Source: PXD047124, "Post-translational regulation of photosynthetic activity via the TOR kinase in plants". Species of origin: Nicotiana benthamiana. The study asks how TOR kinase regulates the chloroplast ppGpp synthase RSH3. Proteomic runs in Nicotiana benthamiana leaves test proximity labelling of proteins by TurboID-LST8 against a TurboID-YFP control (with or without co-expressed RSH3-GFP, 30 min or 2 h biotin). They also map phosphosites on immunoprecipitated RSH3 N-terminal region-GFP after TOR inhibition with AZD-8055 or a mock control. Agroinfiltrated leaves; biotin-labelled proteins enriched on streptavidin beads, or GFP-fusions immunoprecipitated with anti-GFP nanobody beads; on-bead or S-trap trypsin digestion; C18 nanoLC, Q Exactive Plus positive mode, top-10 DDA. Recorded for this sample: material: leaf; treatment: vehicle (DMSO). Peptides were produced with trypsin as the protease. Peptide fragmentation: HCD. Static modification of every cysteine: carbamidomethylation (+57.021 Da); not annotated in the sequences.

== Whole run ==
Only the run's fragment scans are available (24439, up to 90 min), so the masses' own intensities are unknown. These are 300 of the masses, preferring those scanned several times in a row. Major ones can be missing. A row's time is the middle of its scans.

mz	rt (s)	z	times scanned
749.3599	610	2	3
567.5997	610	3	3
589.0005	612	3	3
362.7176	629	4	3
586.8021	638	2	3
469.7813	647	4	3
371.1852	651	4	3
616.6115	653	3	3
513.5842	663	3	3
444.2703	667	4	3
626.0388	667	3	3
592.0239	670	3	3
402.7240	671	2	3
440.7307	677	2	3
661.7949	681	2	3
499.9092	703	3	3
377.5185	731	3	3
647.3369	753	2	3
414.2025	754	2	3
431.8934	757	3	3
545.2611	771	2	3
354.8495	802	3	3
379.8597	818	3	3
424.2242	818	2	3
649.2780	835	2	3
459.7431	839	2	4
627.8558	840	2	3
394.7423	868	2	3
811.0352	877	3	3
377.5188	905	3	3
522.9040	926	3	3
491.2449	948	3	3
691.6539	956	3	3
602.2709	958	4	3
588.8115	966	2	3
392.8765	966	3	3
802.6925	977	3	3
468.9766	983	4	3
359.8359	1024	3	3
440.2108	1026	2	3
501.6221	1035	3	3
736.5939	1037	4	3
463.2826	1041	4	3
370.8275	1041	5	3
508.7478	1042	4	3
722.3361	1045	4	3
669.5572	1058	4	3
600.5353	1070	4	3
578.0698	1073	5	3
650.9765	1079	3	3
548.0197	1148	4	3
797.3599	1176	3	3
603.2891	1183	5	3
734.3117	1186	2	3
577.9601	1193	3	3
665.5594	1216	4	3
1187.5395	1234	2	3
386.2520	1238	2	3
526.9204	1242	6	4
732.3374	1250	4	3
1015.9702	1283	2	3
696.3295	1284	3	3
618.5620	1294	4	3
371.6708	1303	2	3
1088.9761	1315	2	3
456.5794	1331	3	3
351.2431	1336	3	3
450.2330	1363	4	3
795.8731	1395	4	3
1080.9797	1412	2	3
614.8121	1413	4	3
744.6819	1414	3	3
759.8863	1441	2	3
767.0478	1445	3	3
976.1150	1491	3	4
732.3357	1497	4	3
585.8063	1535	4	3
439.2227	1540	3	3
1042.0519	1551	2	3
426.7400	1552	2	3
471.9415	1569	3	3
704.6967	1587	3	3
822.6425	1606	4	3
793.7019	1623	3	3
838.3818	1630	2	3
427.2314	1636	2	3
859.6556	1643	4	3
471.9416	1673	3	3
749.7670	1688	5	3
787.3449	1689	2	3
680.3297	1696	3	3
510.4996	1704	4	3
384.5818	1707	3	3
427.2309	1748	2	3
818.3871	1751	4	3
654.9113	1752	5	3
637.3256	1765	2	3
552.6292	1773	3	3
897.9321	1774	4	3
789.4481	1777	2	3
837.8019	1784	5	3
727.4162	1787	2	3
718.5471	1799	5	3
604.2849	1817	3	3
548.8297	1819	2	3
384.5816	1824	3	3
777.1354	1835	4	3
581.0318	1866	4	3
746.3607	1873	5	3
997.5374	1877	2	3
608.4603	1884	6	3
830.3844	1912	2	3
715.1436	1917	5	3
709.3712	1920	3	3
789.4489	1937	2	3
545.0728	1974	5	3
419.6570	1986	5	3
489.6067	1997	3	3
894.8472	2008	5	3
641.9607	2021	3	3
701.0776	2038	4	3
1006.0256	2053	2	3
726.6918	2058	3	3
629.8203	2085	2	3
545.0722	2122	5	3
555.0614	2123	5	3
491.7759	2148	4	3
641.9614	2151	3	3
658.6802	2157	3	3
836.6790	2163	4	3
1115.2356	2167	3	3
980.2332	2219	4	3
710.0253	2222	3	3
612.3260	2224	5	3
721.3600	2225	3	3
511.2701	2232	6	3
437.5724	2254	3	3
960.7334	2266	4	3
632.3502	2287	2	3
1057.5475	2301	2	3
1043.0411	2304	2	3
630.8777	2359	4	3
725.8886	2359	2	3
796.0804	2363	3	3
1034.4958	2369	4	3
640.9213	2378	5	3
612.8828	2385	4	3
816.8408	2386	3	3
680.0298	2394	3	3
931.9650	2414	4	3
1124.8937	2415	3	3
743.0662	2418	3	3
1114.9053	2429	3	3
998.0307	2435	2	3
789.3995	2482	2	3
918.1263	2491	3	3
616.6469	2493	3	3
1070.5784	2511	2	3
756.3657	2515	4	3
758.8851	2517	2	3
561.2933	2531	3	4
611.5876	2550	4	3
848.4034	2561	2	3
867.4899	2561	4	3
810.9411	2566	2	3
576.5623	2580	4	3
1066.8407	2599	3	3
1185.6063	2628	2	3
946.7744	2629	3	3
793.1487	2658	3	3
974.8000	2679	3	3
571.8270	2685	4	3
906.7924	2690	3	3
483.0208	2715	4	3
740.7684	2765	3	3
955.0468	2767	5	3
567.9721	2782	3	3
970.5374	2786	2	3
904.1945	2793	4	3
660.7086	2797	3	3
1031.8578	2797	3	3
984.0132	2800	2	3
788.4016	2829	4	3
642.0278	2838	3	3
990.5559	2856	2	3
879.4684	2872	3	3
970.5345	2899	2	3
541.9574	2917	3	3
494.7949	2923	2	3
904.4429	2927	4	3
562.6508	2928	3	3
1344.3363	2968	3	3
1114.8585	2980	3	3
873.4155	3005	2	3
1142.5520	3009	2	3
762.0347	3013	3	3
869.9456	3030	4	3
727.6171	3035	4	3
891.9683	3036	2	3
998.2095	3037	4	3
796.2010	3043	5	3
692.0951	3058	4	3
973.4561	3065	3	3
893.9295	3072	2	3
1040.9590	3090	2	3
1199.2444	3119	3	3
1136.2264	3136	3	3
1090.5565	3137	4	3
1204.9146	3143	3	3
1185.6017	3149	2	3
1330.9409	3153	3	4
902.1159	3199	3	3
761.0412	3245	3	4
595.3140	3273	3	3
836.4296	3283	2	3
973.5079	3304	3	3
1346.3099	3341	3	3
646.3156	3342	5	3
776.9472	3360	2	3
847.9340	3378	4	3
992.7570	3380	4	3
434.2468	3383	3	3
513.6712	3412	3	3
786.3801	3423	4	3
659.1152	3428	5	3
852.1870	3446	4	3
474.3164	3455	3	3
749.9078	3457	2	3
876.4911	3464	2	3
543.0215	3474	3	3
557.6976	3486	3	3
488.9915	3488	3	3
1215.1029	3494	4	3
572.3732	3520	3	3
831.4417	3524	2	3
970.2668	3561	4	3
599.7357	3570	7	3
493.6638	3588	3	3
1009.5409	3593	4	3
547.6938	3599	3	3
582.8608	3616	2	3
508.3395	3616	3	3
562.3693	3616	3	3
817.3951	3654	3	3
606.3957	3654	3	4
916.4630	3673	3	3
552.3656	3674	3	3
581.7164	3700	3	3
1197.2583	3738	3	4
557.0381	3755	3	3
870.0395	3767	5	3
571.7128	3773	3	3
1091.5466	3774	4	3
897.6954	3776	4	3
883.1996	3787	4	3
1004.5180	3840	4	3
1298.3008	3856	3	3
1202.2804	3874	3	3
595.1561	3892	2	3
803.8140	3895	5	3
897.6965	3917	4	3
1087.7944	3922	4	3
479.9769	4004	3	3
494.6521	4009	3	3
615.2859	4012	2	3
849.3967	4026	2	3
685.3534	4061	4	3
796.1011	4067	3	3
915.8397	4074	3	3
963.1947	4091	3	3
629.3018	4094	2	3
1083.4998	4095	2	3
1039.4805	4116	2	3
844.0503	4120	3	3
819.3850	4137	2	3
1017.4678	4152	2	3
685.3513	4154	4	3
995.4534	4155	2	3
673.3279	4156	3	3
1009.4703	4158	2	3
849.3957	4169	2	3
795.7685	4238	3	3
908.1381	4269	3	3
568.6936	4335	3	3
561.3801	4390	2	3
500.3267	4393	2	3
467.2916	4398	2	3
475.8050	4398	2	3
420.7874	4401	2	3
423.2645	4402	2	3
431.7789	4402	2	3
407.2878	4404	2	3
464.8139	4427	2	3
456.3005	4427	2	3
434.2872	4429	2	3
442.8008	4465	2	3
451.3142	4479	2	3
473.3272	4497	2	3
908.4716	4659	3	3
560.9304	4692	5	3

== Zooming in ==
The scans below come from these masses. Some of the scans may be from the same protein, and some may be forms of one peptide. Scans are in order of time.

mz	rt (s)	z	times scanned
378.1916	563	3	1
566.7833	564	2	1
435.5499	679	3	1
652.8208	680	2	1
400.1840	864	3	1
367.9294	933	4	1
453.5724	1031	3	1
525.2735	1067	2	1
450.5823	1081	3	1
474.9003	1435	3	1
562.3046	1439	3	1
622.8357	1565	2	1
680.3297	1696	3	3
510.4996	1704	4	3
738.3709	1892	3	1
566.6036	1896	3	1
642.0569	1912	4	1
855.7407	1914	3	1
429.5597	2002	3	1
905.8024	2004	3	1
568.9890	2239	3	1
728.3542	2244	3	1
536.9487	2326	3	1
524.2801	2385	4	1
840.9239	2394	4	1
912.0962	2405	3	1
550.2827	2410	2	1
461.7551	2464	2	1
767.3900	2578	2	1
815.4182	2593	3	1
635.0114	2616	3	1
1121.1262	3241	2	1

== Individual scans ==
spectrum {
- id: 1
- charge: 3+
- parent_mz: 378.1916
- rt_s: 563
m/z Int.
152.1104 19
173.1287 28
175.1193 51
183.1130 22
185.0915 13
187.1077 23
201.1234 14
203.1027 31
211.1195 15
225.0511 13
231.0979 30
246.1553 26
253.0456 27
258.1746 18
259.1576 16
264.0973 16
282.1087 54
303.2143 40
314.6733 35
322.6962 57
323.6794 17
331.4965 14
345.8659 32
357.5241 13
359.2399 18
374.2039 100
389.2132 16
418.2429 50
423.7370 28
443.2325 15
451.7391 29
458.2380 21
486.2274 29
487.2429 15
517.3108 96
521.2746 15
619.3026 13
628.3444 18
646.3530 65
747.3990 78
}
Potential peptides:
* NGDVTEVDRK (confident, 99%)
From: RNA-binding protein Luc7-like 2 isoform X1 (LOC104233701, A0A1U7X6Y9, Nicotiana sylvestris)
Marked peaks: 152.1104: y2(2+), 173.1287: int VT-CO, 183.1130: int VT-H2O, 201.1234: int VT, 203.1027: int TE-CO, 231.0979: int TE, 259.1576: y4(2+), 303.2143: y2, 314.6733: y5-H2O(2+), 323.6794: y5(2+), 374.2039: y6(2+), 418.2429: y3, 423.7370: y7(2+), 517.3108: y4, 628.3444: y5-H2O, 646.3530: y5, 747.3990: y6

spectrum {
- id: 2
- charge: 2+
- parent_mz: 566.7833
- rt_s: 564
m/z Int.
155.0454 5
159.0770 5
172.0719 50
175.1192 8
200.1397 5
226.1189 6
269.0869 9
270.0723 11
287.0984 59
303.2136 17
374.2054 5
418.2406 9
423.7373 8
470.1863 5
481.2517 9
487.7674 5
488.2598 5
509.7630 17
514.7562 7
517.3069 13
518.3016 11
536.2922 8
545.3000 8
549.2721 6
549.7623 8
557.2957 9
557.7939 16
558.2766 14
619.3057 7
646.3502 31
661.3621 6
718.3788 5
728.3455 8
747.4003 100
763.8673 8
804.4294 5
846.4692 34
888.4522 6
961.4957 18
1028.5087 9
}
Same neutral mass as scan 1, in a different charge state and at about the same time. The peaks in common include scan 1's y2, y3, y4, y5, y6, y6(2+) and y7(2+).
Potential peptides:
* NGDVTEVDRK (confident, 99%)
From: RNA-binding protein Luc7-like 2 isoform X1 (LOC104233701, A0A1U7X6Y9, Nicotiana sylvestris)
Marked peaks: 155.0454: b2-NH3, 172.0719: b2, 269.0869: b3-H2O, 270.0723: b3-NH3, 287.0984: b3, 303.2136: y2, 374.2054: y6(2+), 418.2406: y3, 423.7373: y7(2+), 470.1863: b5-NH3, 481.2517: y8(2+), 509.7630: y9(2+), 517.3069: y4, 558.2766: precursor-NH3(2+), 646.3502: y5, 747.4003: y6, 846.4692: y7, 961.4957: y8

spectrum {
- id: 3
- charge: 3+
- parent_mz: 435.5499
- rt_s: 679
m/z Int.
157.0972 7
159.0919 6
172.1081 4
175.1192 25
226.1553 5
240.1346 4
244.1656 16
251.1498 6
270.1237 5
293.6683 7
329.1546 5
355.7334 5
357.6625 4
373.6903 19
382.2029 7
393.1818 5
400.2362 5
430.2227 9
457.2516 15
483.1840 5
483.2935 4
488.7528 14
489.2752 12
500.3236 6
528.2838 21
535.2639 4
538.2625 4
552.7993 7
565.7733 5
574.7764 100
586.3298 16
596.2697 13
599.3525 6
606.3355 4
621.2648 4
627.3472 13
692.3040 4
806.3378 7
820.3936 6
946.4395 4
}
Potential peptides:
* GVGDRYEAGGPAR (confident, 99%)
From: Glycine-rich RNA-binding protein GRP1A-like isoform X1 (LOC104227768, A0A1U7WIA6, Nicotiana sylvestris)
Marked peaks: 157.0972: b2, 172.1081: y3(2+), 175.1192: y1, 329.1546: int GDR, 457.2516: y5, 488.7528: y9(2+), 528.2838: y6, 574.7764: y11(2+), 820.3936: y8

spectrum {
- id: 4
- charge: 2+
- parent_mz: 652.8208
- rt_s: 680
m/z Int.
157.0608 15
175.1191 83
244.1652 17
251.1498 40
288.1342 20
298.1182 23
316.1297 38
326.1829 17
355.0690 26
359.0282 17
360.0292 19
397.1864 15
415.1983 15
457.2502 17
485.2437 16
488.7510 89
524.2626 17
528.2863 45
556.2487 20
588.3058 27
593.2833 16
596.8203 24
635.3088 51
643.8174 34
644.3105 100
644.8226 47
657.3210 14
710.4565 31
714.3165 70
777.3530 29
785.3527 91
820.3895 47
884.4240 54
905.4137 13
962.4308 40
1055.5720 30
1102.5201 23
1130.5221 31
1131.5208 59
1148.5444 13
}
The same neutral mass as scan 3, in a different charge state and at about the same time. Shared peaks include that scan's y1, y5, y6, y8 and y9(2+).
Potential peptides:
* GVGDRYEAGGPAR (confident, 99%)
From: Glycine-rich RNA-binding protein GRP1A-like isoform X1 (LOC104227768, A0A1U7WIA6, Nicotiana sylvestris)
Marked peaks: 175.1191: y1, 326.1829: y3-NH3, 457.2502: y5, 485.2437: b5, 488.7510: y9(2+), 528.2863: y6, 643.8174: precursor-H2O(2+), 644.3105: precursor-NH3(2+), 657.3210: y7, 777.3530: b7, 820.3895: y8, 905.4137: b9, 962.4308: b10, 1102.5201: a12, 1130.5221: b12, 1131.5208: y11-NH3, 1148.5444: y11

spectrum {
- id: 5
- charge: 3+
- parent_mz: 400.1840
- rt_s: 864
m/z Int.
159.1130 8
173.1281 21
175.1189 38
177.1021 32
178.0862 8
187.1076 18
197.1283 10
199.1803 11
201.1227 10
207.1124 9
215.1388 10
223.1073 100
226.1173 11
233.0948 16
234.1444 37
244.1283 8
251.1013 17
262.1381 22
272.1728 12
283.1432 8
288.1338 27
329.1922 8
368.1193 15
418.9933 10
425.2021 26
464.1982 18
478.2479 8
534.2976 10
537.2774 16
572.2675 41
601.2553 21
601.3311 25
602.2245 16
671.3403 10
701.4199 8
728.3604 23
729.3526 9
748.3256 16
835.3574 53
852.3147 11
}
Potential peptides:
* ISYSFHDDSK (confident, 99%)
From: Eukaryotic translation initiation factor isoform 4E (eIF(iso)4E, U6BM52, Nicotiana benthamiana)
Marked peaks: 173.1281: a2, 201.1227: b2, 234.1444: y2, 368.1193: int HDD, 464.1982: y4, 601.2553: y5, 748.3256: y6, 835.3574: y7

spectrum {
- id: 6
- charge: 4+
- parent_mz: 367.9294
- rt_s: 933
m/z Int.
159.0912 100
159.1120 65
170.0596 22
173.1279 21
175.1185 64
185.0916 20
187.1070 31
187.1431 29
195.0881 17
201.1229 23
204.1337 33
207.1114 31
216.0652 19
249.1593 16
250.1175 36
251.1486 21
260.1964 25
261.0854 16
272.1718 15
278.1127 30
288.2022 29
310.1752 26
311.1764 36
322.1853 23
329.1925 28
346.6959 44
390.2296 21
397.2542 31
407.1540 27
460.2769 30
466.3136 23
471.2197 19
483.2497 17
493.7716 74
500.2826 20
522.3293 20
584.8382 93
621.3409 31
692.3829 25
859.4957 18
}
Potential peptides:
* NYEPSWASHHIK (confident, 99%)
From: Probable xyloglucan endotransglucosylase/hydrolase protein (XTH, P93349, Nicotiana tabacum)
Marked peaks: 159.0912: immonium W, 250.1175: a2, 260.1964: y2, 261.0854: b2-NH3, 278.1127: b2, 311.1764: y5(2+), 346.6959: y6(2+), 397.2542: y3, 407.1540: b3, 483.2497: y8(2+), 621.3409: y5, 692.3829: y6

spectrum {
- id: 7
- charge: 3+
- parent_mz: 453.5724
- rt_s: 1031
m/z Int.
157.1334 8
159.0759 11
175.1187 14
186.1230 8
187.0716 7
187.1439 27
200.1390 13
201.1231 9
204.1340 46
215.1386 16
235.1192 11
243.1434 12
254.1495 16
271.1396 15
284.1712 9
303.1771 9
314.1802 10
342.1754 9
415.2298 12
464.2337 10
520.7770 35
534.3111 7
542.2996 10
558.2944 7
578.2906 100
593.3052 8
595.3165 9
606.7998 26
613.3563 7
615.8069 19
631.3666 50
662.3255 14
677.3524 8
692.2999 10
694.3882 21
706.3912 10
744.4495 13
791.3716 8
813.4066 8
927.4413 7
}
Potential peptides:
* DARDAIREIDGK (probable, 90%)
From: Serine/arginine-rich splicing factor RSZ22A isoform X1 (LOC104229117, A0A1U7WZE9, Nicotiana sylvestris)
Marked peaks: 159.0759: a2, 186.1230: y2-H2O, 187.0716: b2, 204.1340: y2, 415.2298: y11(3+), 464.2337: b8(2+), 520.7770: b9(2+), 578.2906: b10(2+), 606.7998: b11(2+)

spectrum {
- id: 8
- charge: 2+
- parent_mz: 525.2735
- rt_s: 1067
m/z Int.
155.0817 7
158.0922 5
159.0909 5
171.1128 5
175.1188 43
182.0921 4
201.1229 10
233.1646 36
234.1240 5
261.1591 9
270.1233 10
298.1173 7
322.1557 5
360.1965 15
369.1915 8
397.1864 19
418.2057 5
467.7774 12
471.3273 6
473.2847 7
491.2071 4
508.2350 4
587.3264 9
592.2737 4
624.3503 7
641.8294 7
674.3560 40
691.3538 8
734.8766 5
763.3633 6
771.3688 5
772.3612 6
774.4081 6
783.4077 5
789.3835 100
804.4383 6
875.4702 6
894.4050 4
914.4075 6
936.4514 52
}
Potential peptides:
* IFDSNIGQR (confident, 99%)
From: peptidylprolyl isomerase (LOC104249387, A0A1U7YQ65, Nicotiana sylvestris)
Marked peaks: 158.0922: y1-NH3, 171.1128: int IG, 175.1188: y1, 233.1646: a2, 261.1591: b2, 360.1965: y3, 473.2847: y4, 587.3264: y5, 674.3560: y6, 771.3688: y7-H2O, 772.3612: y7-NH3, 789.3835: y7, 936.4514: y8

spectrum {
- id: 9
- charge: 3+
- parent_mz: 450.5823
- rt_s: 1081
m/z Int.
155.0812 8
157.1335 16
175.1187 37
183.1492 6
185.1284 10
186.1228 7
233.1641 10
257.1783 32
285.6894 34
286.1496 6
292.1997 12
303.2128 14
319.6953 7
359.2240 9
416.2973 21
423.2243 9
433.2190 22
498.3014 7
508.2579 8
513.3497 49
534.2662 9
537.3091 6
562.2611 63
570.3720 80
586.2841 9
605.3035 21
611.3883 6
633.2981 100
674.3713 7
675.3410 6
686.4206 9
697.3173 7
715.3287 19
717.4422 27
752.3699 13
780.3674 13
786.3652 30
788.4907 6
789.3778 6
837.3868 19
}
Potential peptides:
* REFEAFGPIKR (confident, 99%)
From: U1 small nuclear ribonucleoprotein 70 kDa (LOC104228336, A0A1U7WWM7, Nicotiana sylvestris)
Marked peaks: 155.0812: int GP, 175.1187: y1, 257.1783: y4(2+), 285.6894: y5(2+), 286.1496: b2, 303.2128: y2, 359.2240: y6(2+), 416.2973: y3, 433.2190: b3, 513.3497: y4, 534.2662: a4, 562.2611: b4, 570.3720: y5, 605.3035: a5, 633.2981: b5, 717.4422: y6, 752.3699: a6, 780.3674: b6, 837.3868: b7

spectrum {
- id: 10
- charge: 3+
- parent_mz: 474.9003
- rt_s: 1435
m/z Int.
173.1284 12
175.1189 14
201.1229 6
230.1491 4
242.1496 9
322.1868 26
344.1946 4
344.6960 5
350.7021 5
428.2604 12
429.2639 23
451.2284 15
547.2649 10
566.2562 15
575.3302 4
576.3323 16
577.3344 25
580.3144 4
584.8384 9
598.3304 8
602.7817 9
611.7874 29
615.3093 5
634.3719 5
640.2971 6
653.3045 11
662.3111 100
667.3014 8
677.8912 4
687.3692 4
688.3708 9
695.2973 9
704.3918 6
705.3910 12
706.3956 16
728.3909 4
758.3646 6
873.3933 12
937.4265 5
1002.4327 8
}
Potential peptides:
* VTERELEDEFR (confident, 99%)
From: Serine/arginine-rich splicing factor RSZ22A isoform X1 (LOC104229117, A0A1U7WZE9, Nicotiana sylvestris)
Marked peaks: 173.1284: a2, 175.1189: y1, 201.1229: b2, 322.1868: y2, 451.2284: y3, 547.2649: y8(2+), 566.2562: y4, 602.7817: y9-H2O(2+), 611.7874: y9(2+), 615.3093: b5, 653.3045: y10-H2O(2+), 662.3111: y10(2+), 695.2973: y5, 728.3909: b6, 937.4265: y7

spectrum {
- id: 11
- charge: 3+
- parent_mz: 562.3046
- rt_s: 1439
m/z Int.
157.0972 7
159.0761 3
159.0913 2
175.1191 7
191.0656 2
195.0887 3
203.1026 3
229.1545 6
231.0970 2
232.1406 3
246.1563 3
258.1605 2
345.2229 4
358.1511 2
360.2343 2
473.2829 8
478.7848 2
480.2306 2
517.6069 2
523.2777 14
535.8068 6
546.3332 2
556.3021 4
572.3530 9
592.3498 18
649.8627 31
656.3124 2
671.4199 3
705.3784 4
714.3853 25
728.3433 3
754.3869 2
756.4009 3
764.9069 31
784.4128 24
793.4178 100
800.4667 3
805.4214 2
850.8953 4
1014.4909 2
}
Potential peptides: no reliable match

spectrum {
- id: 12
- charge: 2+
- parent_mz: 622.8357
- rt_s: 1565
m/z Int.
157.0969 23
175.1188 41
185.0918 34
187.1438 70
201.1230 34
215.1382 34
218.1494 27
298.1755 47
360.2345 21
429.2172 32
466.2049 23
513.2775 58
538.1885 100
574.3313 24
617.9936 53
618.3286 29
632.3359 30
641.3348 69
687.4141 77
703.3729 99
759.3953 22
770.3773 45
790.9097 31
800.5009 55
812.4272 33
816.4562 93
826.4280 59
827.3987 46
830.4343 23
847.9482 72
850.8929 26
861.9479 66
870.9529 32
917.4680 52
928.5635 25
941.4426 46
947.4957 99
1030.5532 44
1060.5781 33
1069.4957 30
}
Potential peptides:
* SPIMIATDVAAR (confident, 99%)
From: RNA helicase (LOC104220302, A0A1U7W487, Nicotiana sylvestris)
Marked peaks: 157.0969: a2, 175.1188: y1, 185.0918: b2, 298.1755: b3, 429.2172: b4, 513.2775: y5-H2O, 632.3359: y6, 703.3729: y7, 816.4562: y8, 947.4957: y9, 1060.5781: y10

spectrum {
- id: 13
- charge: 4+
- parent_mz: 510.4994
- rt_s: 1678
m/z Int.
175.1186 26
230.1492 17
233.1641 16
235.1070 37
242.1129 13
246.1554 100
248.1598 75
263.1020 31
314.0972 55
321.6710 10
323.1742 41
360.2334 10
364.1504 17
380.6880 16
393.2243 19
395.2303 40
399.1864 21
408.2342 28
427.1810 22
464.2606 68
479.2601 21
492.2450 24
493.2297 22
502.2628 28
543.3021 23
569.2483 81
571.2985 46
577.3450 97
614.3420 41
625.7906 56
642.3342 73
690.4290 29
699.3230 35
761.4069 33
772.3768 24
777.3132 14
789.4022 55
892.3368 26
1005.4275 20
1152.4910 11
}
Potential peptides:
* RPPGYAFIDFDDQRDAR (confident, 99%)
From: Serine/arginine-rich splicing factor RSZ22A isoform X1 (LOC104229117, A0A1U7WZE9, Nicotiana sylvestris)
Marked peaks: 175.1186: y1, 235.1070: int YA, 246.1554: y2, 263.1020: int DF, 321.6710: b6(2+), 323.1742: y5(2+), 380.6880: y6(2+), 408.2342: b4, 543.3021: a5, 569.2483: y9(2+), 571.2985: b5, 614.3420: a6, 625.7906: y10(2+), 642.3342: b6, 699.3230: y11(2+), 761.4069: a7, 772.3768: b7-NH3, 789.4022: b7, 1005.4275: y8-NH3

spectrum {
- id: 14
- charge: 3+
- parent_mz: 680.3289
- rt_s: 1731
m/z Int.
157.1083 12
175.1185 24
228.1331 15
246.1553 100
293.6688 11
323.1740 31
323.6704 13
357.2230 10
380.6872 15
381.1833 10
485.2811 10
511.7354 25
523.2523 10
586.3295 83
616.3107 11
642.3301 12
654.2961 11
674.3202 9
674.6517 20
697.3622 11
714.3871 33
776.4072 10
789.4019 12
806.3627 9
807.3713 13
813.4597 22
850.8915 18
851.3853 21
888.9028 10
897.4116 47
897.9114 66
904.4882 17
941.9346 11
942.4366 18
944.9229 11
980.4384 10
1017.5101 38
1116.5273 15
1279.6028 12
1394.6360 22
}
Same neutral mass as scan 13, in a different charge state. The peaks in common include scan 13's b6, b7, y1, y2, y5(2+) and y6(2+).
Potential peptides:
* RPPGYAFIDFDDQRDAR (confident, 99%)
From: Serine/arginine-rich splicing factor RSZ22A isoform X1 (LOC104229117, A0A1U7WZE9, Nicotiana sylvestris)
Marked peaks: 157.1083: y1-H2O, 175.1185: y1, 246.1553: y2, 323.1740: y5(2+), 380.6872: y6(2+), 511.7354: y8(2+), 523.2523: int FIDF, 642.3301: b6, 674.3202: precursor-H2O(3+), 674.6517: precursor-NH3(3+), 789.4019: b7, 807.3713: y13-H2O(2+), 888.9028: b15-NH3(2+), 897.4116: b15(2+), 897.9114: b15(2+) iso1, 941.9346: y16(2+), 942.4366: y16(2+) iso1, 1017.5101: b9, 1279.6028: b11, 1394.6360: b12

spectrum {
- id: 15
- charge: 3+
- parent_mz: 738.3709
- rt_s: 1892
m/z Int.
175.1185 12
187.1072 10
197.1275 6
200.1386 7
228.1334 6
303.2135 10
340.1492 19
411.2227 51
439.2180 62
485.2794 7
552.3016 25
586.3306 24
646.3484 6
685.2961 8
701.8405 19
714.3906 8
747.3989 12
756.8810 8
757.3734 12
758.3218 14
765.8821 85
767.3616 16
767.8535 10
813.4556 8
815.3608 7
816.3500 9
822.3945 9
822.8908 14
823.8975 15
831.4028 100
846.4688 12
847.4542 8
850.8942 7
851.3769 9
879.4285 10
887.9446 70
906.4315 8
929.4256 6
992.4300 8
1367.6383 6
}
Relative to scan 1, the neutral mass is about 1080.54 Da heavier. Recurring here: that scan's y2, y5 and y6.
Potential peptides:
* (-17.03)-QLDVLMGANRNGDVTEVDRK (probable, 90%)
From: RNA-binding protein Luc7-like 2 isoform X1 (LOC104233701, A0A1U7X6Y9, Nicotiana sylvestris)
Marked peaks: 197.1275: a2, 303.2135: y2, 340.1492: b3, 411.2227: a4, 439.2180: b4, 552.3016: b5, 646.3484: y5, 747.3989: y6, 756.8810: y14-H2O(2+), 757.3734: y14-NH3(2+), 765.8821: y14(2+), 822.3945: y15-H2O(2+), 822.8908: y15-NH3(2+), 831.4028: y15(2+), 846.4688: y7, 879.4285: y16-NH3(2+), 887.9446: y16(2+), 1367.6383: b13

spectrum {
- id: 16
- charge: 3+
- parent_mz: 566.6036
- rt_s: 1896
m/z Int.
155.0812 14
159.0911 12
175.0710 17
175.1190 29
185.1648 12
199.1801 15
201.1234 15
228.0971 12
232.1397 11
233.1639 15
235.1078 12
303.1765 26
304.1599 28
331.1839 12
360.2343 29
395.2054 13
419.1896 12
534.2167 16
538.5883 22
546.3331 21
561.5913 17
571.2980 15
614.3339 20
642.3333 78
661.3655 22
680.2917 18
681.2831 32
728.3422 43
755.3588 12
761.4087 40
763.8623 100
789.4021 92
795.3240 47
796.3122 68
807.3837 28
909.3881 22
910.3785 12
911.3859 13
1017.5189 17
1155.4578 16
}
Relative to scan 14, this peptide measures about 341.18 Da lighter. Shared peaks include scan 14's b6, b7, b9 and y1.
Potential peptides:
* RPPGYAFIDFDDQ(+0.98)R (confident, 98%)
From: Serine/arginine-rich splicing factor RSZ22A isoform X1 (LOC104229117, A0A1U7WZE9, Nicotiana sylvestris)
Marked peaks: 175.1190: y1, 304.1599: y2, 395.2054: b7(2+), 419.1896: y3, 534.2167: y4, 571.2980: b5, 642.3333: b6, 681.2831: y5, 761.4087: a7, 789.4021: b7, 796.3122: y6, 909.3881: y7, 1017.5189: b9

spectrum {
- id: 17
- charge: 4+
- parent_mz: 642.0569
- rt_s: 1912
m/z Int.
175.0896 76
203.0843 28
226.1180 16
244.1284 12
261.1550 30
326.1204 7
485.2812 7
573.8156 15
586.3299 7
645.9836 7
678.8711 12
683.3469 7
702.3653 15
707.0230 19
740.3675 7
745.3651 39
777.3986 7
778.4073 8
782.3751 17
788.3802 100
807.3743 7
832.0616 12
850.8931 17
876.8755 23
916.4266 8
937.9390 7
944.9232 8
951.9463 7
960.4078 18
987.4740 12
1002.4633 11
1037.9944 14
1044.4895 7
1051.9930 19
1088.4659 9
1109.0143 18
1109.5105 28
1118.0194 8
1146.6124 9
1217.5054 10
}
Potential peptides:
* AMEDAIREMDGAEFGDRPITVNK (probable, 90%)
From: Glycine-rich RNA-binding protein GRP1A-like isoform X1 (LOC104227768, A0A1U7WIA6, Nicotiana sylvestris)
Marked peaks: 175.0896: a2, 203.0843: b2, 244.1284: y2-NH3, 261.1550: y2, 573.8156: y10(2+), 683.3469: y18(3+), 702.3653: y13(2+), 707.0230: y19(3+), 745.3651: y20(3+), 788.3802: y21(3+), 832.0616: y22(3+)

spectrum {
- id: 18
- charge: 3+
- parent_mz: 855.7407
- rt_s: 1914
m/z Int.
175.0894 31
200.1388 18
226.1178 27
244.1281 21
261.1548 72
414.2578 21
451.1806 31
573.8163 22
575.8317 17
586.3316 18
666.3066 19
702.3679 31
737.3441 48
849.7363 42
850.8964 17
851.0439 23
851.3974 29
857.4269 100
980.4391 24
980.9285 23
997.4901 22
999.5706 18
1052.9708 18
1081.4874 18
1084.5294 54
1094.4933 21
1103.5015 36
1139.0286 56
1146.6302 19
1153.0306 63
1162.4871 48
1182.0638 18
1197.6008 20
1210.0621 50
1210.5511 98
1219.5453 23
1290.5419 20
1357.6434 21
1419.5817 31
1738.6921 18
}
Same neutral mass as scan 17, at another charge and at about the same time. The peaks in common include scan 17's y2, y10(2+) and y13(2+).
Potential peptides:
* AMEDAIREMDGAEFGDRPITVNK (probable, 90%)
From: Glycine-rich RNA-binding protein GRP1A-like isoform X1 (LOC104227768, A0A1U7WIA6, Nicotiana sylvestris)
Marked peaks: 175.0894: a2, 244.1281: y2-NH3, 261.1548: y2, 414.2578: y7(2+), 573.8163: y10(2+), 702.3679: y13(2+), 849.7363: precursor-H2O(3+), 999.5706: y9, 1052.9708: b19(2+), 1094.4933: b20-H2O(2+), 1103.5015: b20(2+), 1146.6302: y10, 1153.0306: b21(2+), 1162.4871: b10, 1182.0638: y21(2+), 1210.0621: b22(2+), 1290.5419: b12, 1419.5817: b13, 1738.6921: b16

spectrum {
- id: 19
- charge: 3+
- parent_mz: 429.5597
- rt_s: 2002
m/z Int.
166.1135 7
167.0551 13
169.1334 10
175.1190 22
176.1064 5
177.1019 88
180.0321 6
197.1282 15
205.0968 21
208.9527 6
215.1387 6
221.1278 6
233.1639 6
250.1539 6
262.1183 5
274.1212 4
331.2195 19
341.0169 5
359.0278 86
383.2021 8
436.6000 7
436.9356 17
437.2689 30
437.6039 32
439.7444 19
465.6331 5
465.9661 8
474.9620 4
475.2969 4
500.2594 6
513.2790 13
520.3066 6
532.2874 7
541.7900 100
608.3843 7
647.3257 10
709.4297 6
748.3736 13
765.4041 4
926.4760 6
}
Potential peptides:
* GFGFLTFADRR (confident, 99%)
From: a variant or close relative of Glycine-rich RNA-binding protein GRP1A-like isoform X1 (LOC104227768, A0A1U7WIA6, Nicotiana sylvestris)
Marked peaks: 166.1135: y2(2+), 175.1190: y1, 177.1019: a2, 197.1282: int LT-H2O, 205.0968: b2, 215.1387: int LT, 262.1183: b3, 331.2195: y2, 383.2021: y6(2+), 439.7444: y7(2+), 500.2594: y4-NH3, 513.2790: y8(2+), 541.7900: y9(2+), 647.3257: y5-NH3, 748.3736: y6-NH3, 765.4041: y6

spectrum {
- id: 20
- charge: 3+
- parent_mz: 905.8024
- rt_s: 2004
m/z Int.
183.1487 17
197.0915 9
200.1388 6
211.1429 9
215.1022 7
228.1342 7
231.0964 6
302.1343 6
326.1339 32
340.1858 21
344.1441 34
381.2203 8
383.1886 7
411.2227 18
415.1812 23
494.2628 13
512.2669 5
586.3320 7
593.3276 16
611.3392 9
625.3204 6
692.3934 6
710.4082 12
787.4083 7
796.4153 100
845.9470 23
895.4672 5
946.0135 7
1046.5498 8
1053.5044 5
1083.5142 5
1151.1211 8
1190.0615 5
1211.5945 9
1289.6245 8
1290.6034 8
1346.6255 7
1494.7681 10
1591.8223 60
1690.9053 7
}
Potential peptides:
* (+42.01)-ATEAPIEATVVPPASAMETVAKQPHK (probable, 90%)
From: Eukaryotic translation initiation factor isoform 4E (eIF(iso)4E, U6BM52, Nicotiana benthamiana)
Marked peaks: 183.1487: int PI-CO, 197.0915: b2-H2O, 200.1388: int AK, 211.1429: int PI, 215.1022: b2, 231.0964: int TE, 302.1343: int TEA, 326.1339: b3-H2O, 340.1858: int PIE, 344.1441: b3, 381.2203: y3, 411.2227: int EAPI, 415.1812: b4, 512.2669: int PIEAT, 611.3392: int PIEATV, 625.3204: b6, 787.4083: y15-H2O(2+), 796.4153: y15(2+), 845.9470: y16(2+), 946.0135: y18(2+), 1151.1211: y22(2+), 1494.7681: y14, 1591.8223: y15, 1690.9053: y16

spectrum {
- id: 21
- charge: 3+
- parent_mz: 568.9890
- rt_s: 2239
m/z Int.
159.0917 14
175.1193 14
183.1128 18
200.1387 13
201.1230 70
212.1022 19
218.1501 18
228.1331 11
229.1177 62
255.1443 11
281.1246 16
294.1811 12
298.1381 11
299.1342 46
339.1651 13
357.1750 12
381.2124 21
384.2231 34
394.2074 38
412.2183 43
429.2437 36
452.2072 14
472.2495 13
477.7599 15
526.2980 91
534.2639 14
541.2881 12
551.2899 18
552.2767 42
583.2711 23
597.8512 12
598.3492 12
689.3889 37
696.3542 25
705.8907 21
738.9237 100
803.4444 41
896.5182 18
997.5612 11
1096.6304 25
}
Potential peptides:
* VEVALRDLILSDYAK (confident, 99%)
From: Pre-mRNA-processing-splicing factor 8-like (LOC104226961, A0A1U7WJD8, Nicotiana sylvestris)
Marked peaks: 200.1387: y2-H2O, 201.1230: a2, 218.1501: y2, 229.1177: b2, 381.2124: y3, 583.2711: y5, 689.3889: y12(2+), 696.3542: y6, 738.9237: y13(2+), 803.4444: y14(2+), 896.5182: b8

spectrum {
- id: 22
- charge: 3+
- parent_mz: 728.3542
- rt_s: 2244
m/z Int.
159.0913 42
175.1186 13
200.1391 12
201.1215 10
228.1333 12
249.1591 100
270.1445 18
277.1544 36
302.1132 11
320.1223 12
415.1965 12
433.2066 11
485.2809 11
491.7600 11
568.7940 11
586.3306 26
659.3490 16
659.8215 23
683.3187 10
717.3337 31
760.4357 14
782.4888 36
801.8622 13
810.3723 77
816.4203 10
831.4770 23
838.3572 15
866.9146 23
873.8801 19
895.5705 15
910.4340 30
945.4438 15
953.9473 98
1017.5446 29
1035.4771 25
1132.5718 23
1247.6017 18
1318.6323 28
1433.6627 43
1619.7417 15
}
Potential peptides:
* IYSSLWDADDWATRGGLEK (confident, 99%)
From: Probable xyloglucan endotransglucosylase/hydrolase protein (XTH, P93349, Nicotiana tabacum)
Marked peaks: 159.0913: immonium W, 201.1215: int SL, 228.1333: int GGL, 249.1591: a2, 277.1544: b2, 302.1132: int WD, 415.1965: int LWD, 433.2066: b4-H2O, 659.8215: y12(2+), 717.3337: y13(2+), 760.4357: y7, 801.8622: y14-NH3(2+), 810.3723: y14(2+), 866.9146: y15(2+), 910.4340: y16(2+), 945.4438: b17-H2O(2+), 953.9473: y17(2+), 1017.5446: y9, 1035.4771: y18(2+), 1132.5718: y10, 1247.6017: y11, 1318.6323: y12, 1433.6627: y13, 1619.7417: y14

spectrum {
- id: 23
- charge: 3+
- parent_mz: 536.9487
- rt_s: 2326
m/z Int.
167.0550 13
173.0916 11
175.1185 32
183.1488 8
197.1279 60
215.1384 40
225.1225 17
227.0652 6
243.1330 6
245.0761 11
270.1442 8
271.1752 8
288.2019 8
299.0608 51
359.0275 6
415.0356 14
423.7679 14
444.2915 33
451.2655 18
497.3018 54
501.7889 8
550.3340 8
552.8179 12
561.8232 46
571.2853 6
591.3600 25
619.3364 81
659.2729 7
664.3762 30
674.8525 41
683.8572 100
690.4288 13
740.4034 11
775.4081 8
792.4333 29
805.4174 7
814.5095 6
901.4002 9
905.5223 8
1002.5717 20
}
Potential peptides:
* ELEDEFRVFGVIR (confident, 99%)
From: Serine/arginine-rich splicing factor RSZ22A isoform X1 (LOC104229117, A0A1U7WZE9, Nicotiana sylvestris)
Marked peaks: 175.1185: y1, 215.1384: a2, 225.1225: b2-H2O, 227.0652: int ED-H2O, 243.1330: b2, 245.0761: int ED, 271.1752: y2-NH3, 288.2019: y2, 423.7679: y7(2+), 444.2915: y4, 497.3018: y8(2+), 552.8179: y9-H2O(2+), 561.8232: y9(2+), 591.3600: y5, 619.3364: y10(2+), 674.8525: y11-H2O(2+), 683.8572: y11(2+), 690.4288: y6, 740.4034: y12(2+), 901.4002: b7-H2O

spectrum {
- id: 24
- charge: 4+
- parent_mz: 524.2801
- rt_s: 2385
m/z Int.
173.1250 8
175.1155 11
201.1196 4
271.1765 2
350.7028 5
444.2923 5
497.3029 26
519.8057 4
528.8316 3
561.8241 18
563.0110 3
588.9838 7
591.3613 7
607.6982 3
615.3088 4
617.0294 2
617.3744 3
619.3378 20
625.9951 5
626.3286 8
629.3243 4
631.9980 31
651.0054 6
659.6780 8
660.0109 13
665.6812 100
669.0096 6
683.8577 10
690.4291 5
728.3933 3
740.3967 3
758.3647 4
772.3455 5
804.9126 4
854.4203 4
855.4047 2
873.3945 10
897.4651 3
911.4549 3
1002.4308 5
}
Relative to scan 23, this peptide measures about 485.27 Da heavier. Recurring here: scan 23's y4, y5, y6, y8(2+), y9(2+), y10(2+), y11(2+) and y12(2+). Shifted by that mass: scan 23's b2 to 728.3933 (b6 here).
Potential peptides:
* VTERELEDEFRVFGVIR (confident, 99%)
From: Serine/arginine-rich splicing factor RSZ22A isoform X1 (LOC104229117, A0A1U7WZE9, Nicotiana sylvestris)
Marked peaks: 271.1765: y2-NH3, 444.2923: y4, 497.3029: y8(2+), 561.8241: y9(2+), 588.9838: y14(3+), 591.3613: y5, 615.3088: b5, 619.3378: y10(2+), 631.9980: y15(3+), 665.6812: y16(3+), 683.8577: y11(2+), 690.4291: y6, 728.3933: b6, 740.3967: y12(2+), 854.4203: b14(2+)

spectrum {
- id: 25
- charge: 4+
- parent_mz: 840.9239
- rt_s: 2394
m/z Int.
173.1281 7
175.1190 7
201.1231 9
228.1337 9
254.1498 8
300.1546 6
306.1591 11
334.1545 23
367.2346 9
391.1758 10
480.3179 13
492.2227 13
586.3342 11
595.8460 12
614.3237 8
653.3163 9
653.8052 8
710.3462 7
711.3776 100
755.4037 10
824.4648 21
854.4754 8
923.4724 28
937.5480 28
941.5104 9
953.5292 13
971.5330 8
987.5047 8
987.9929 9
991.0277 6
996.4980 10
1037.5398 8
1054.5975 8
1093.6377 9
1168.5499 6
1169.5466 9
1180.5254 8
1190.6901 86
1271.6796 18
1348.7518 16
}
Potential peptides:
* FSINGKPIYHFMGTSTFSQYTVVHDVSVAK (possible, 60%)
From: S-(hydroxymethyl)glutathione dehydrogenase (LOC104239734, A0A1U7Y0I8, Nicotiana sylvestris), if the peptide is right
Marked peaks: 201.1231: y2-NH3, 755.4037: y7, 854.4754: y8, 953.5292: y9, 1054.5975: y10

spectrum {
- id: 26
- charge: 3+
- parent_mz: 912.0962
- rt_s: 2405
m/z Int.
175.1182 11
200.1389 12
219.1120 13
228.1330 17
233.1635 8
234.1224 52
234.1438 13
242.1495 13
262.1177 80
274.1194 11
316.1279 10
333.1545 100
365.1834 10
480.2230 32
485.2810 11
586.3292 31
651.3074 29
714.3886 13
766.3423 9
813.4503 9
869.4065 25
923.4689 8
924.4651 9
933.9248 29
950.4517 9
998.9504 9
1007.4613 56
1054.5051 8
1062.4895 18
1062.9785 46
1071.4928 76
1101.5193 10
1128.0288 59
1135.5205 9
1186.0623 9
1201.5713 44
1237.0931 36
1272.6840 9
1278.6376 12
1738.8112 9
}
Potential peptides:
* NFAFIQFESQEDATRALDATNMSK (confident, 99%)
From: Serine/arginine-rich splicing factor RS31-like isoform X1 (LOC104243504, A0A1U7YCM9, Nicotiana sylvestris)
Marked peaks: 219.1120: int FA, 234.1224: a2, 234.1438: y2, 242.1495: int IQ, 262.1177: b2, 316.1279: b3-NH3, 333.1545: b3, 365.1834: y3, 480.2230: b4, 651.3074: y6, 766.3423: y7, 869.4065: y16(2+), 933.9248: y17(2+), 950.4517: y9, 998.9504: y18-NH3(2+), 1007.4613: y18(2+), 1062.4895: y19-H2O(2+), 1062.9785: y19-NH3(2+), 1071.4928: y19(2+), 1128.0288: y20(2+), 1201.5713: y21(2+), 1237.0931: y22(2+), 1278.6376: y12

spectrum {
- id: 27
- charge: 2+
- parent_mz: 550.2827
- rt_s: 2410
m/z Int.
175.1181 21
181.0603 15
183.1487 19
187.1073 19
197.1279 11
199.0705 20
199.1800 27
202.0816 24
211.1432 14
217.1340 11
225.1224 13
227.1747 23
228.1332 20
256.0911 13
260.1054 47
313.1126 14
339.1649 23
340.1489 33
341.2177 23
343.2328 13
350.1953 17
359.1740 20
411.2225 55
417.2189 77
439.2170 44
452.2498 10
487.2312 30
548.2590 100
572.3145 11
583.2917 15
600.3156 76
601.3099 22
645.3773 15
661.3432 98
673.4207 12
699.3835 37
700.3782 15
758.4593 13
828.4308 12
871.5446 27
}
Potential peptides:
* (-17.03)-QLDVLMGANR (confident, 99%)
From: RNA-binding protein Luc7-like 2 isoform X1 (LOC104233701, A0A1U7X6Y9, Nicotiana sylvestris)
Marked peaks: 175.1181: y1, 197.1279: a2, 225.1224: b2, 260.1054: int MGA, 340.1489: b3, 411.2225: a4, 417.2189: y4, 439.2170: b4, 548.2590: y5, 661.3432: y6

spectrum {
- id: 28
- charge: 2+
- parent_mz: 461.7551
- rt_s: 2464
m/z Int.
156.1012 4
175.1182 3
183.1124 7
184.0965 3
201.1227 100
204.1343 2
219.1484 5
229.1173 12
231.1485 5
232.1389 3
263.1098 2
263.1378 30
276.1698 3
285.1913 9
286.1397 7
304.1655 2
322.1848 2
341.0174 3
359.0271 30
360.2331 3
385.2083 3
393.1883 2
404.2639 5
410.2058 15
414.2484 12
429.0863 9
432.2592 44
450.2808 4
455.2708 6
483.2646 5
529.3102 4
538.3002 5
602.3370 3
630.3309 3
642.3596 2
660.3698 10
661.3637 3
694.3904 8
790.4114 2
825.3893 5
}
Potential peptides:
* DLGVKFPF (confident, 98%)
From: Probable xyloglucan endotransglucosylase/hydrolase protein (XTH, P93349, Nicotiana tabacum)
Marked peaks: 201.1227: a2, 229.1173: b2, 263.1378: y2, 276.1698: int KF, 285.1913: int GVK, 286.1397: b3, 385.2083: b4, 410.2058: y3, 432.2592: int GVKF, 538.3002: y4, 642.3596: b6-H2O, 660.3698: b6, 694.3904: y6

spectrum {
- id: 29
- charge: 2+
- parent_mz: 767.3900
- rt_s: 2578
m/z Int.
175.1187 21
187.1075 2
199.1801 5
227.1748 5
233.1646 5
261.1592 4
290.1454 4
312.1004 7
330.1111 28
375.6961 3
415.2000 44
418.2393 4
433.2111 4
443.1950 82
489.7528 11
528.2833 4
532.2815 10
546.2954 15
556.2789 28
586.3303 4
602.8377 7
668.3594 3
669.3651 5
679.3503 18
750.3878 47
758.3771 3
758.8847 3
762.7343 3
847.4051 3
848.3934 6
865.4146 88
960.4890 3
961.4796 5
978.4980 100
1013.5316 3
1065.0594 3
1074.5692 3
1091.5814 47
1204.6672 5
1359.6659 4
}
Potential peptides:
* (-17.03)-QSMLLLDAFNKDR (confident, 99%)
From: RNA-binding protein Luc7-like 2 isoform X1 (LOC104233701, A0A1U7X6Y9, Nicotiana sylvestris)
Marked peaks: 175.1187: y1, 199.1801: int LL-CO, 227.1748: int LL, 290.1454: y2, 312.1004: b3-H2O, 330.1111: b3, 375.6961: y6(2+), 415.2000: a4, 418.2393: y3, 433.2111: y7(2+), 443.1950: b4, 489.7528: y8(2+), 528.2833: a5, 532.2815: y4, 546.2954: y9(2+), 556.2789: b5, 602.8377: y10(2+), 668.3594: y11(2+), 669.3651: b6, 679.3503: y5, 750.3878: y6, 758.3771: precursor-H2O(2+), 758.8847: precursor-H2O(2+) iso1, 847.4051: y7-H2O, 848.3934: y7-NH3, 865.4146: y7, 960.4890: y8-H2O, 961.4796: y8-NH3, 978.4980: y8, 1091.5814: y9, 1204.6672: y10, 1359.6659: b12

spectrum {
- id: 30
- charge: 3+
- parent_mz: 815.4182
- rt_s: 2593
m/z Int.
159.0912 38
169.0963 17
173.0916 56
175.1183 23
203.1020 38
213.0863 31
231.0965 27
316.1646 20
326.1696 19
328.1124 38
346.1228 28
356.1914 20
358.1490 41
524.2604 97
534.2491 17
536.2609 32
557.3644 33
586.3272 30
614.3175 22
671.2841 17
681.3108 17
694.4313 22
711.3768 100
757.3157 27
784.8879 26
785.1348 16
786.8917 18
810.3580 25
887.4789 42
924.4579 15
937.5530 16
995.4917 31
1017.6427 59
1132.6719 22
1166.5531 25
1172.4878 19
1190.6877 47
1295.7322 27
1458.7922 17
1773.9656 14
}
Potential peptides:
* TEDPDLPAFYYDPLIHPIVTK (probable, 90%)
From: Pre-mRNA-processing-splicing factor 8-like (LOC104226961, A0A1U7WJD8, Nicotiana sylvestris)
Marked peaks: 203.1020: a2, 213.0863: b2-H2O, 231.0965: b2, 316.1646: int PAF, 326.1696: int PDL, 328.1124: b3-H2O, 346.1228: b3, 557.3644: y5, 671.2841: b6, 694.4313: y6, 757.3157: int PAFYYD, 887.4789: y15(2+), 1017.6427: y9, 1132.6719: y10, 1295.7322: y11, 1458.7922: y12, 1773.9656: y15

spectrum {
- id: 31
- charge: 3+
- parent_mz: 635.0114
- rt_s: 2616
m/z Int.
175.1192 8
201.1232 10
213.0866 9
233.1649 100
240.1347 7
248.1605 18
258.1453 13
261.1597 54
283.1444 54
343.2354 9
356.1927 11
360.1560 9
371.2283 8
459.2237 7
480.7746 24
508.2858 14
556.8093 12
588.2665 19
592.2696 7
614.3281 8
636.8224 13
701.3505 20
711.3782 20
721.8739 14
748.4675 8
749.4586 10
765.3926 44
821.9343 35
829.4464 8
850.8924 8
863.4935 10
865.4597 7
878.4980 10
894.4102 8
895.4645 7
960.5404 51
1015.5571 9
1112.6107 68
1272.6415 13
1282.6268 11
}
Potential peptides:
* LFLSGLCPHELFQLTK (confident, 99%)
From: RNA-binding protein Luc7-like 2 isoform X1 (LOC104233701, A0A1U7X6Y9, Nicotiana sylvestris)
Marked peaks: 201.1232: int LS, 233.1649: a2, 240.1347: int LSG-H2O, 248.1605: y2, 258.1453: int LSG, 261.1597: b2, 343.2354: y3-H2O, 371.2283: int LSGL, 508.2858: y8(2+), 556.8093: y9(2+), 636.8224: y10(2+), 721.8739: y12(2+), 749.4586: y6, 765.3926: y13(2+), 821.9343: y14(2+), 878.4980: y7, 895.4645: y15(2+), 1015.5571: y8, 1112.6107: y9, 1272.6415: y10

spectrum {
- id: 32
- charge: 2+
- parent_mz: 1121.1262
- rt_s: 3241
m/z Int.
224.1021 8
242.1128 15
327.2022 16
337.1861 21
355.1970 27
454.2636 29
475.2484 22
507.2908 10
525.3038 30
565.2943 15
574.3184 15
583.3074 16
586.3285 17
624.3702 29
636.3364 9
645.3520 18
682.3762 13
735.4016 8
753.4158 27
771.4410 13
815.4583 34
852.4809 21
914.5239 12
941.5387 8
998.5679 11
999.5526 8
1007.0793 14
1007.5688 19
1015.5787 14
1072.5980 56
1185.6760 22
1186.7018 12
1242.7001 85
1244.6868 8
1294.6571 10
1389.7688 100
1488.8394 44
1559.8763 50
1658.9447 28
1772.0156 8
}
Potential peptides:
* VEPGSIVAVFGLGTVGLAVAEGAK (confident, 99%)
From: S-(hydroxymethyl)glutathione dehydrogenase (LOC104239734, A0A1U7Y0I8, Nicotiana sylvestris)
Marked peaks: 224.1021: int PGS-H2O, 242.1128: int PGS, 355.1970: int PGSI, 454.2636: int PGSIV, 475.2484: y5, 525.3038: int PGSIVA, 565.2943: b6-H2O, 574.3184: y6, 583.3074: b6, 645.3520: y7, 682.3762: b7, 735.4016: b8-H2O, 753.4158: b8, 771.4410: y17-H2O(2+), 815.4583: y9, 852.4809: b9, 914.5239: y10, 999.5526: b10, 1007.0793: y22(2+), 1015.5787: y11, 1072.5980: y12, 1185.6760: y13, 1242.7001: y14, 1389.7688: y15, 1488.8394: y16, 1559.8763: y17, 1658.9447: y18, 1772.0156: y19

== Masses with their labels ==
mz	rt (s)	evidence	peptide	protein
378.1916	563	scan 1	NGDVTEVDRK	RNA-binding protein Luc7-like 2 isoform X1 (A0A1U7X6Y9)
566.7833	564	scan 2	NGDVTEVDRK	RNA-binding protein Luc7-like 2 isoform X1 (A0A1U7X6Y9)
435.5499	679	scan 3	GVGDRYEAGGPAR	Glycine-rich RNA-binding protein GRP1A-like isoform X1 (A0A1U7WIA6)
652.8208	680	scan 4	GVGDRYEAGGPAR	Glycine-rich RNA-binding protein GRP1A-like isoform X1 (A0A1U7WIA6)
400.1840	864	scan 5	ISYSFHDDSK	eIF(iso)4E
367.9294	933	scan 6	NYEPSWASHHIK	XTH
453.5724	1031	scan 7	DARDAIREIDGK	Serine/arginine-rich splicing factor RSZ22A isoform X1 (A0A1U7WZE9)
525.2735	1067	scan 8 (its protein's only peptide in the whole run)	IFDSNIGQR	peptidylprolyl isomerase (A0A1U7YQ65) (rests on one peptide)
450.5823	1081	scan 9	REFEAFGPIKR	U1 small nuclear ribonucleoprotein 70 kDa (A0A1U7WWM7)
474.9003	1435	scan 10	VTERELEDEFR	Serine/arginine-rich splicing factor RSZ22A isoform X1 (A0A1U7WZE9)
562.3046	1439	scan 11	unlabelled	-
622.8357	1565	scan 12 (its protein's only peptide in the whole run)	SPIMIATDVAAR	RNA helicase (A0A1U7W487) (rests on one peptide)
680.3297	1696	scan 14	RPPGYAFIDFDDQRDAR	Serine/arginine-rich splicing factor RSZ22A isoform X1 (A0A1U7WZE9)
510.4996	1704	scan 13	RPPGYAFIDFDDQRDAR	Serine/arginine-rich splicing factor RSZ22A isoform X1 (A0A1U7WZE9)
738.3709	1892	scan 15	(-17.03)-QLDVLMGANRNGDVTEVDRK	RNA-binding protein Luc7-like 2 isoform X1 (A0A1U7X6Y9)
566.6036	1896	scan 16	RPPGYAFIDFDDQ(+0.98)R	Serine/arginine-rich splicing factor RSZ22A isoform X1 (A0A1U7WZE9)
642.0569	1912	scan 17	AMEDAIREMDGAEFGDRPITVNK	Glycine-rich RNA-binding protein GRP1A-like isoform X1 (A0A1U7WIA6)
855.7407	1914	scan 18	AMEDAIREMDGAEFGDRPITVNK	Glycine-rich RNA-binding protein GRP1A-like isoform X1 (A0A1U7WIA6)
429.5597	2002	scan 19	GFGFLTFADRR	a variant or close relative of Glycine-rich RNA-binding protein GRP1A-like isoform X1 (A0A1U7WIA6)
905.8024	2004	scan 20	(+42.01)-ATEAPIEATVVPPASAMETVAKQPHK	eIF(iso)4E
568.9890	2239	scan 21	VEVALRDLILSDYAK	Pre-mRNA-processing-splicing factor 8-like (A0A1U7WJD8)
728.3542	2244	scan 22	IYSSLWDADDWATRGGLEK	XTH
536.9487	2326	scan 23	ELEDEFRVFGVIR	Serine/arginine-rich splicing factor RSZ22A isoform X1 (A0A1U7WZE9)
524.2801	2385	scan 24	VTERELEDEFRVFGVIR	Serine/arginine-rich splicing factor RSZ22A isoform X1 (A0A1U7WZE9)
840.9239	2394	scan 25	FSINGKPIYHFMGTSTFSQYTVVHDVSVAK (uncertain)	S-(hydroxymethyl)glutathione dehydrogenase (A0A1U7Y0I8), if the peptide is right
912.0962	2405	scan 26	NFAFIQFESQEDATRALDATNMSK	Serine/arginine-rich splicing factor RS31-like isoform X1 (A0A1U7YCM9)
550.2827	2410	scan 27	(-17.03)-QLDVLMGANR	RNA-binding protein Luc7-like 2 isoform X1 (A0A1U7X6Y9)
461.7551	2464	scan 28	DLGVKFPF	XTH
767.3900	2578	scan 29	(-17.03)-QSMLLLDAFNKDR	RNA-binding protein Luc7-like 2 isoform X1 (A0A1U7X6Y9)
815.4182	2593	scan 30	TEDPDLPAFYYDPLIHPIVTK	Pre-mRNA-processing-splicing factor 8-like (A0A1U7WJD8)
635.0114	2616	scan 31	LFLSGLCPHELFQLTK	RNA-binding protein Luc7-like 2 isoform X1 (A0A1U7X6Y9)
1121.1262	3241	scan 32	VEPGSIVAVFGLGTVGLAVAEGAK	S-(hydroxymethyl)glutathione dehydrogenase (A0A1U7Y0I8)

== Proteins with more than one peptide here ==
- Scans 1, 2, 15, 27, 29 and 31: 5 peptides of RNA-binding protein Luc7-like 2 isoform X1 (LOC104233701, A0A1U7X6Y9, Nicotiana sylvestris). These scans cover residues 7-26, 35-50 and 171-183 of its 404 residues.
- Scans 3, 4, 17, 18 and 19: 3 peptides of Glycine-rich RNA-binding protein GRP1A-like isoform X1 (LOC104227768, A0A1U7WIA6, Nicotiana sylvestris) or of its close relatives.
- Scans 5 and 20: 2 peptides of Eukaryotic translation initiation factor isoform 4E (eIF(iso)4E, U6BM52, Nicotiana benthamiana). These scans cover residues 2-27 and 180-189 of its 200 residues.
- Scans 6, 22 and 28: 3 peptides of Probable xyloglucan endotransglucosylase/hydrolase protein (XTH, P93349, Nicotiana tabacum). These scans cover residues 35-46, 177-184 and 190-208 of its 295 residues.
- Scans 7, 10, 13, 14, 16, 23 and 24: 6 peptides of Serine/arginine-rich splicing factor RSZ22A isoform X1 (LOC104229117, A0A1U7WZE9, Nicotiana sylvestris). These scans cover residues 28-44 and 51-76 of its 198 residues.
- Scans 21 and 30: 2 peptides of Pre-mRNA-processing-splicing factor 8-like (LOC104226961, A0A1U7WJD8, Nicotiana sylvestris). These scans cover residues 401-421 and 2039-2053 of its 2395 residues.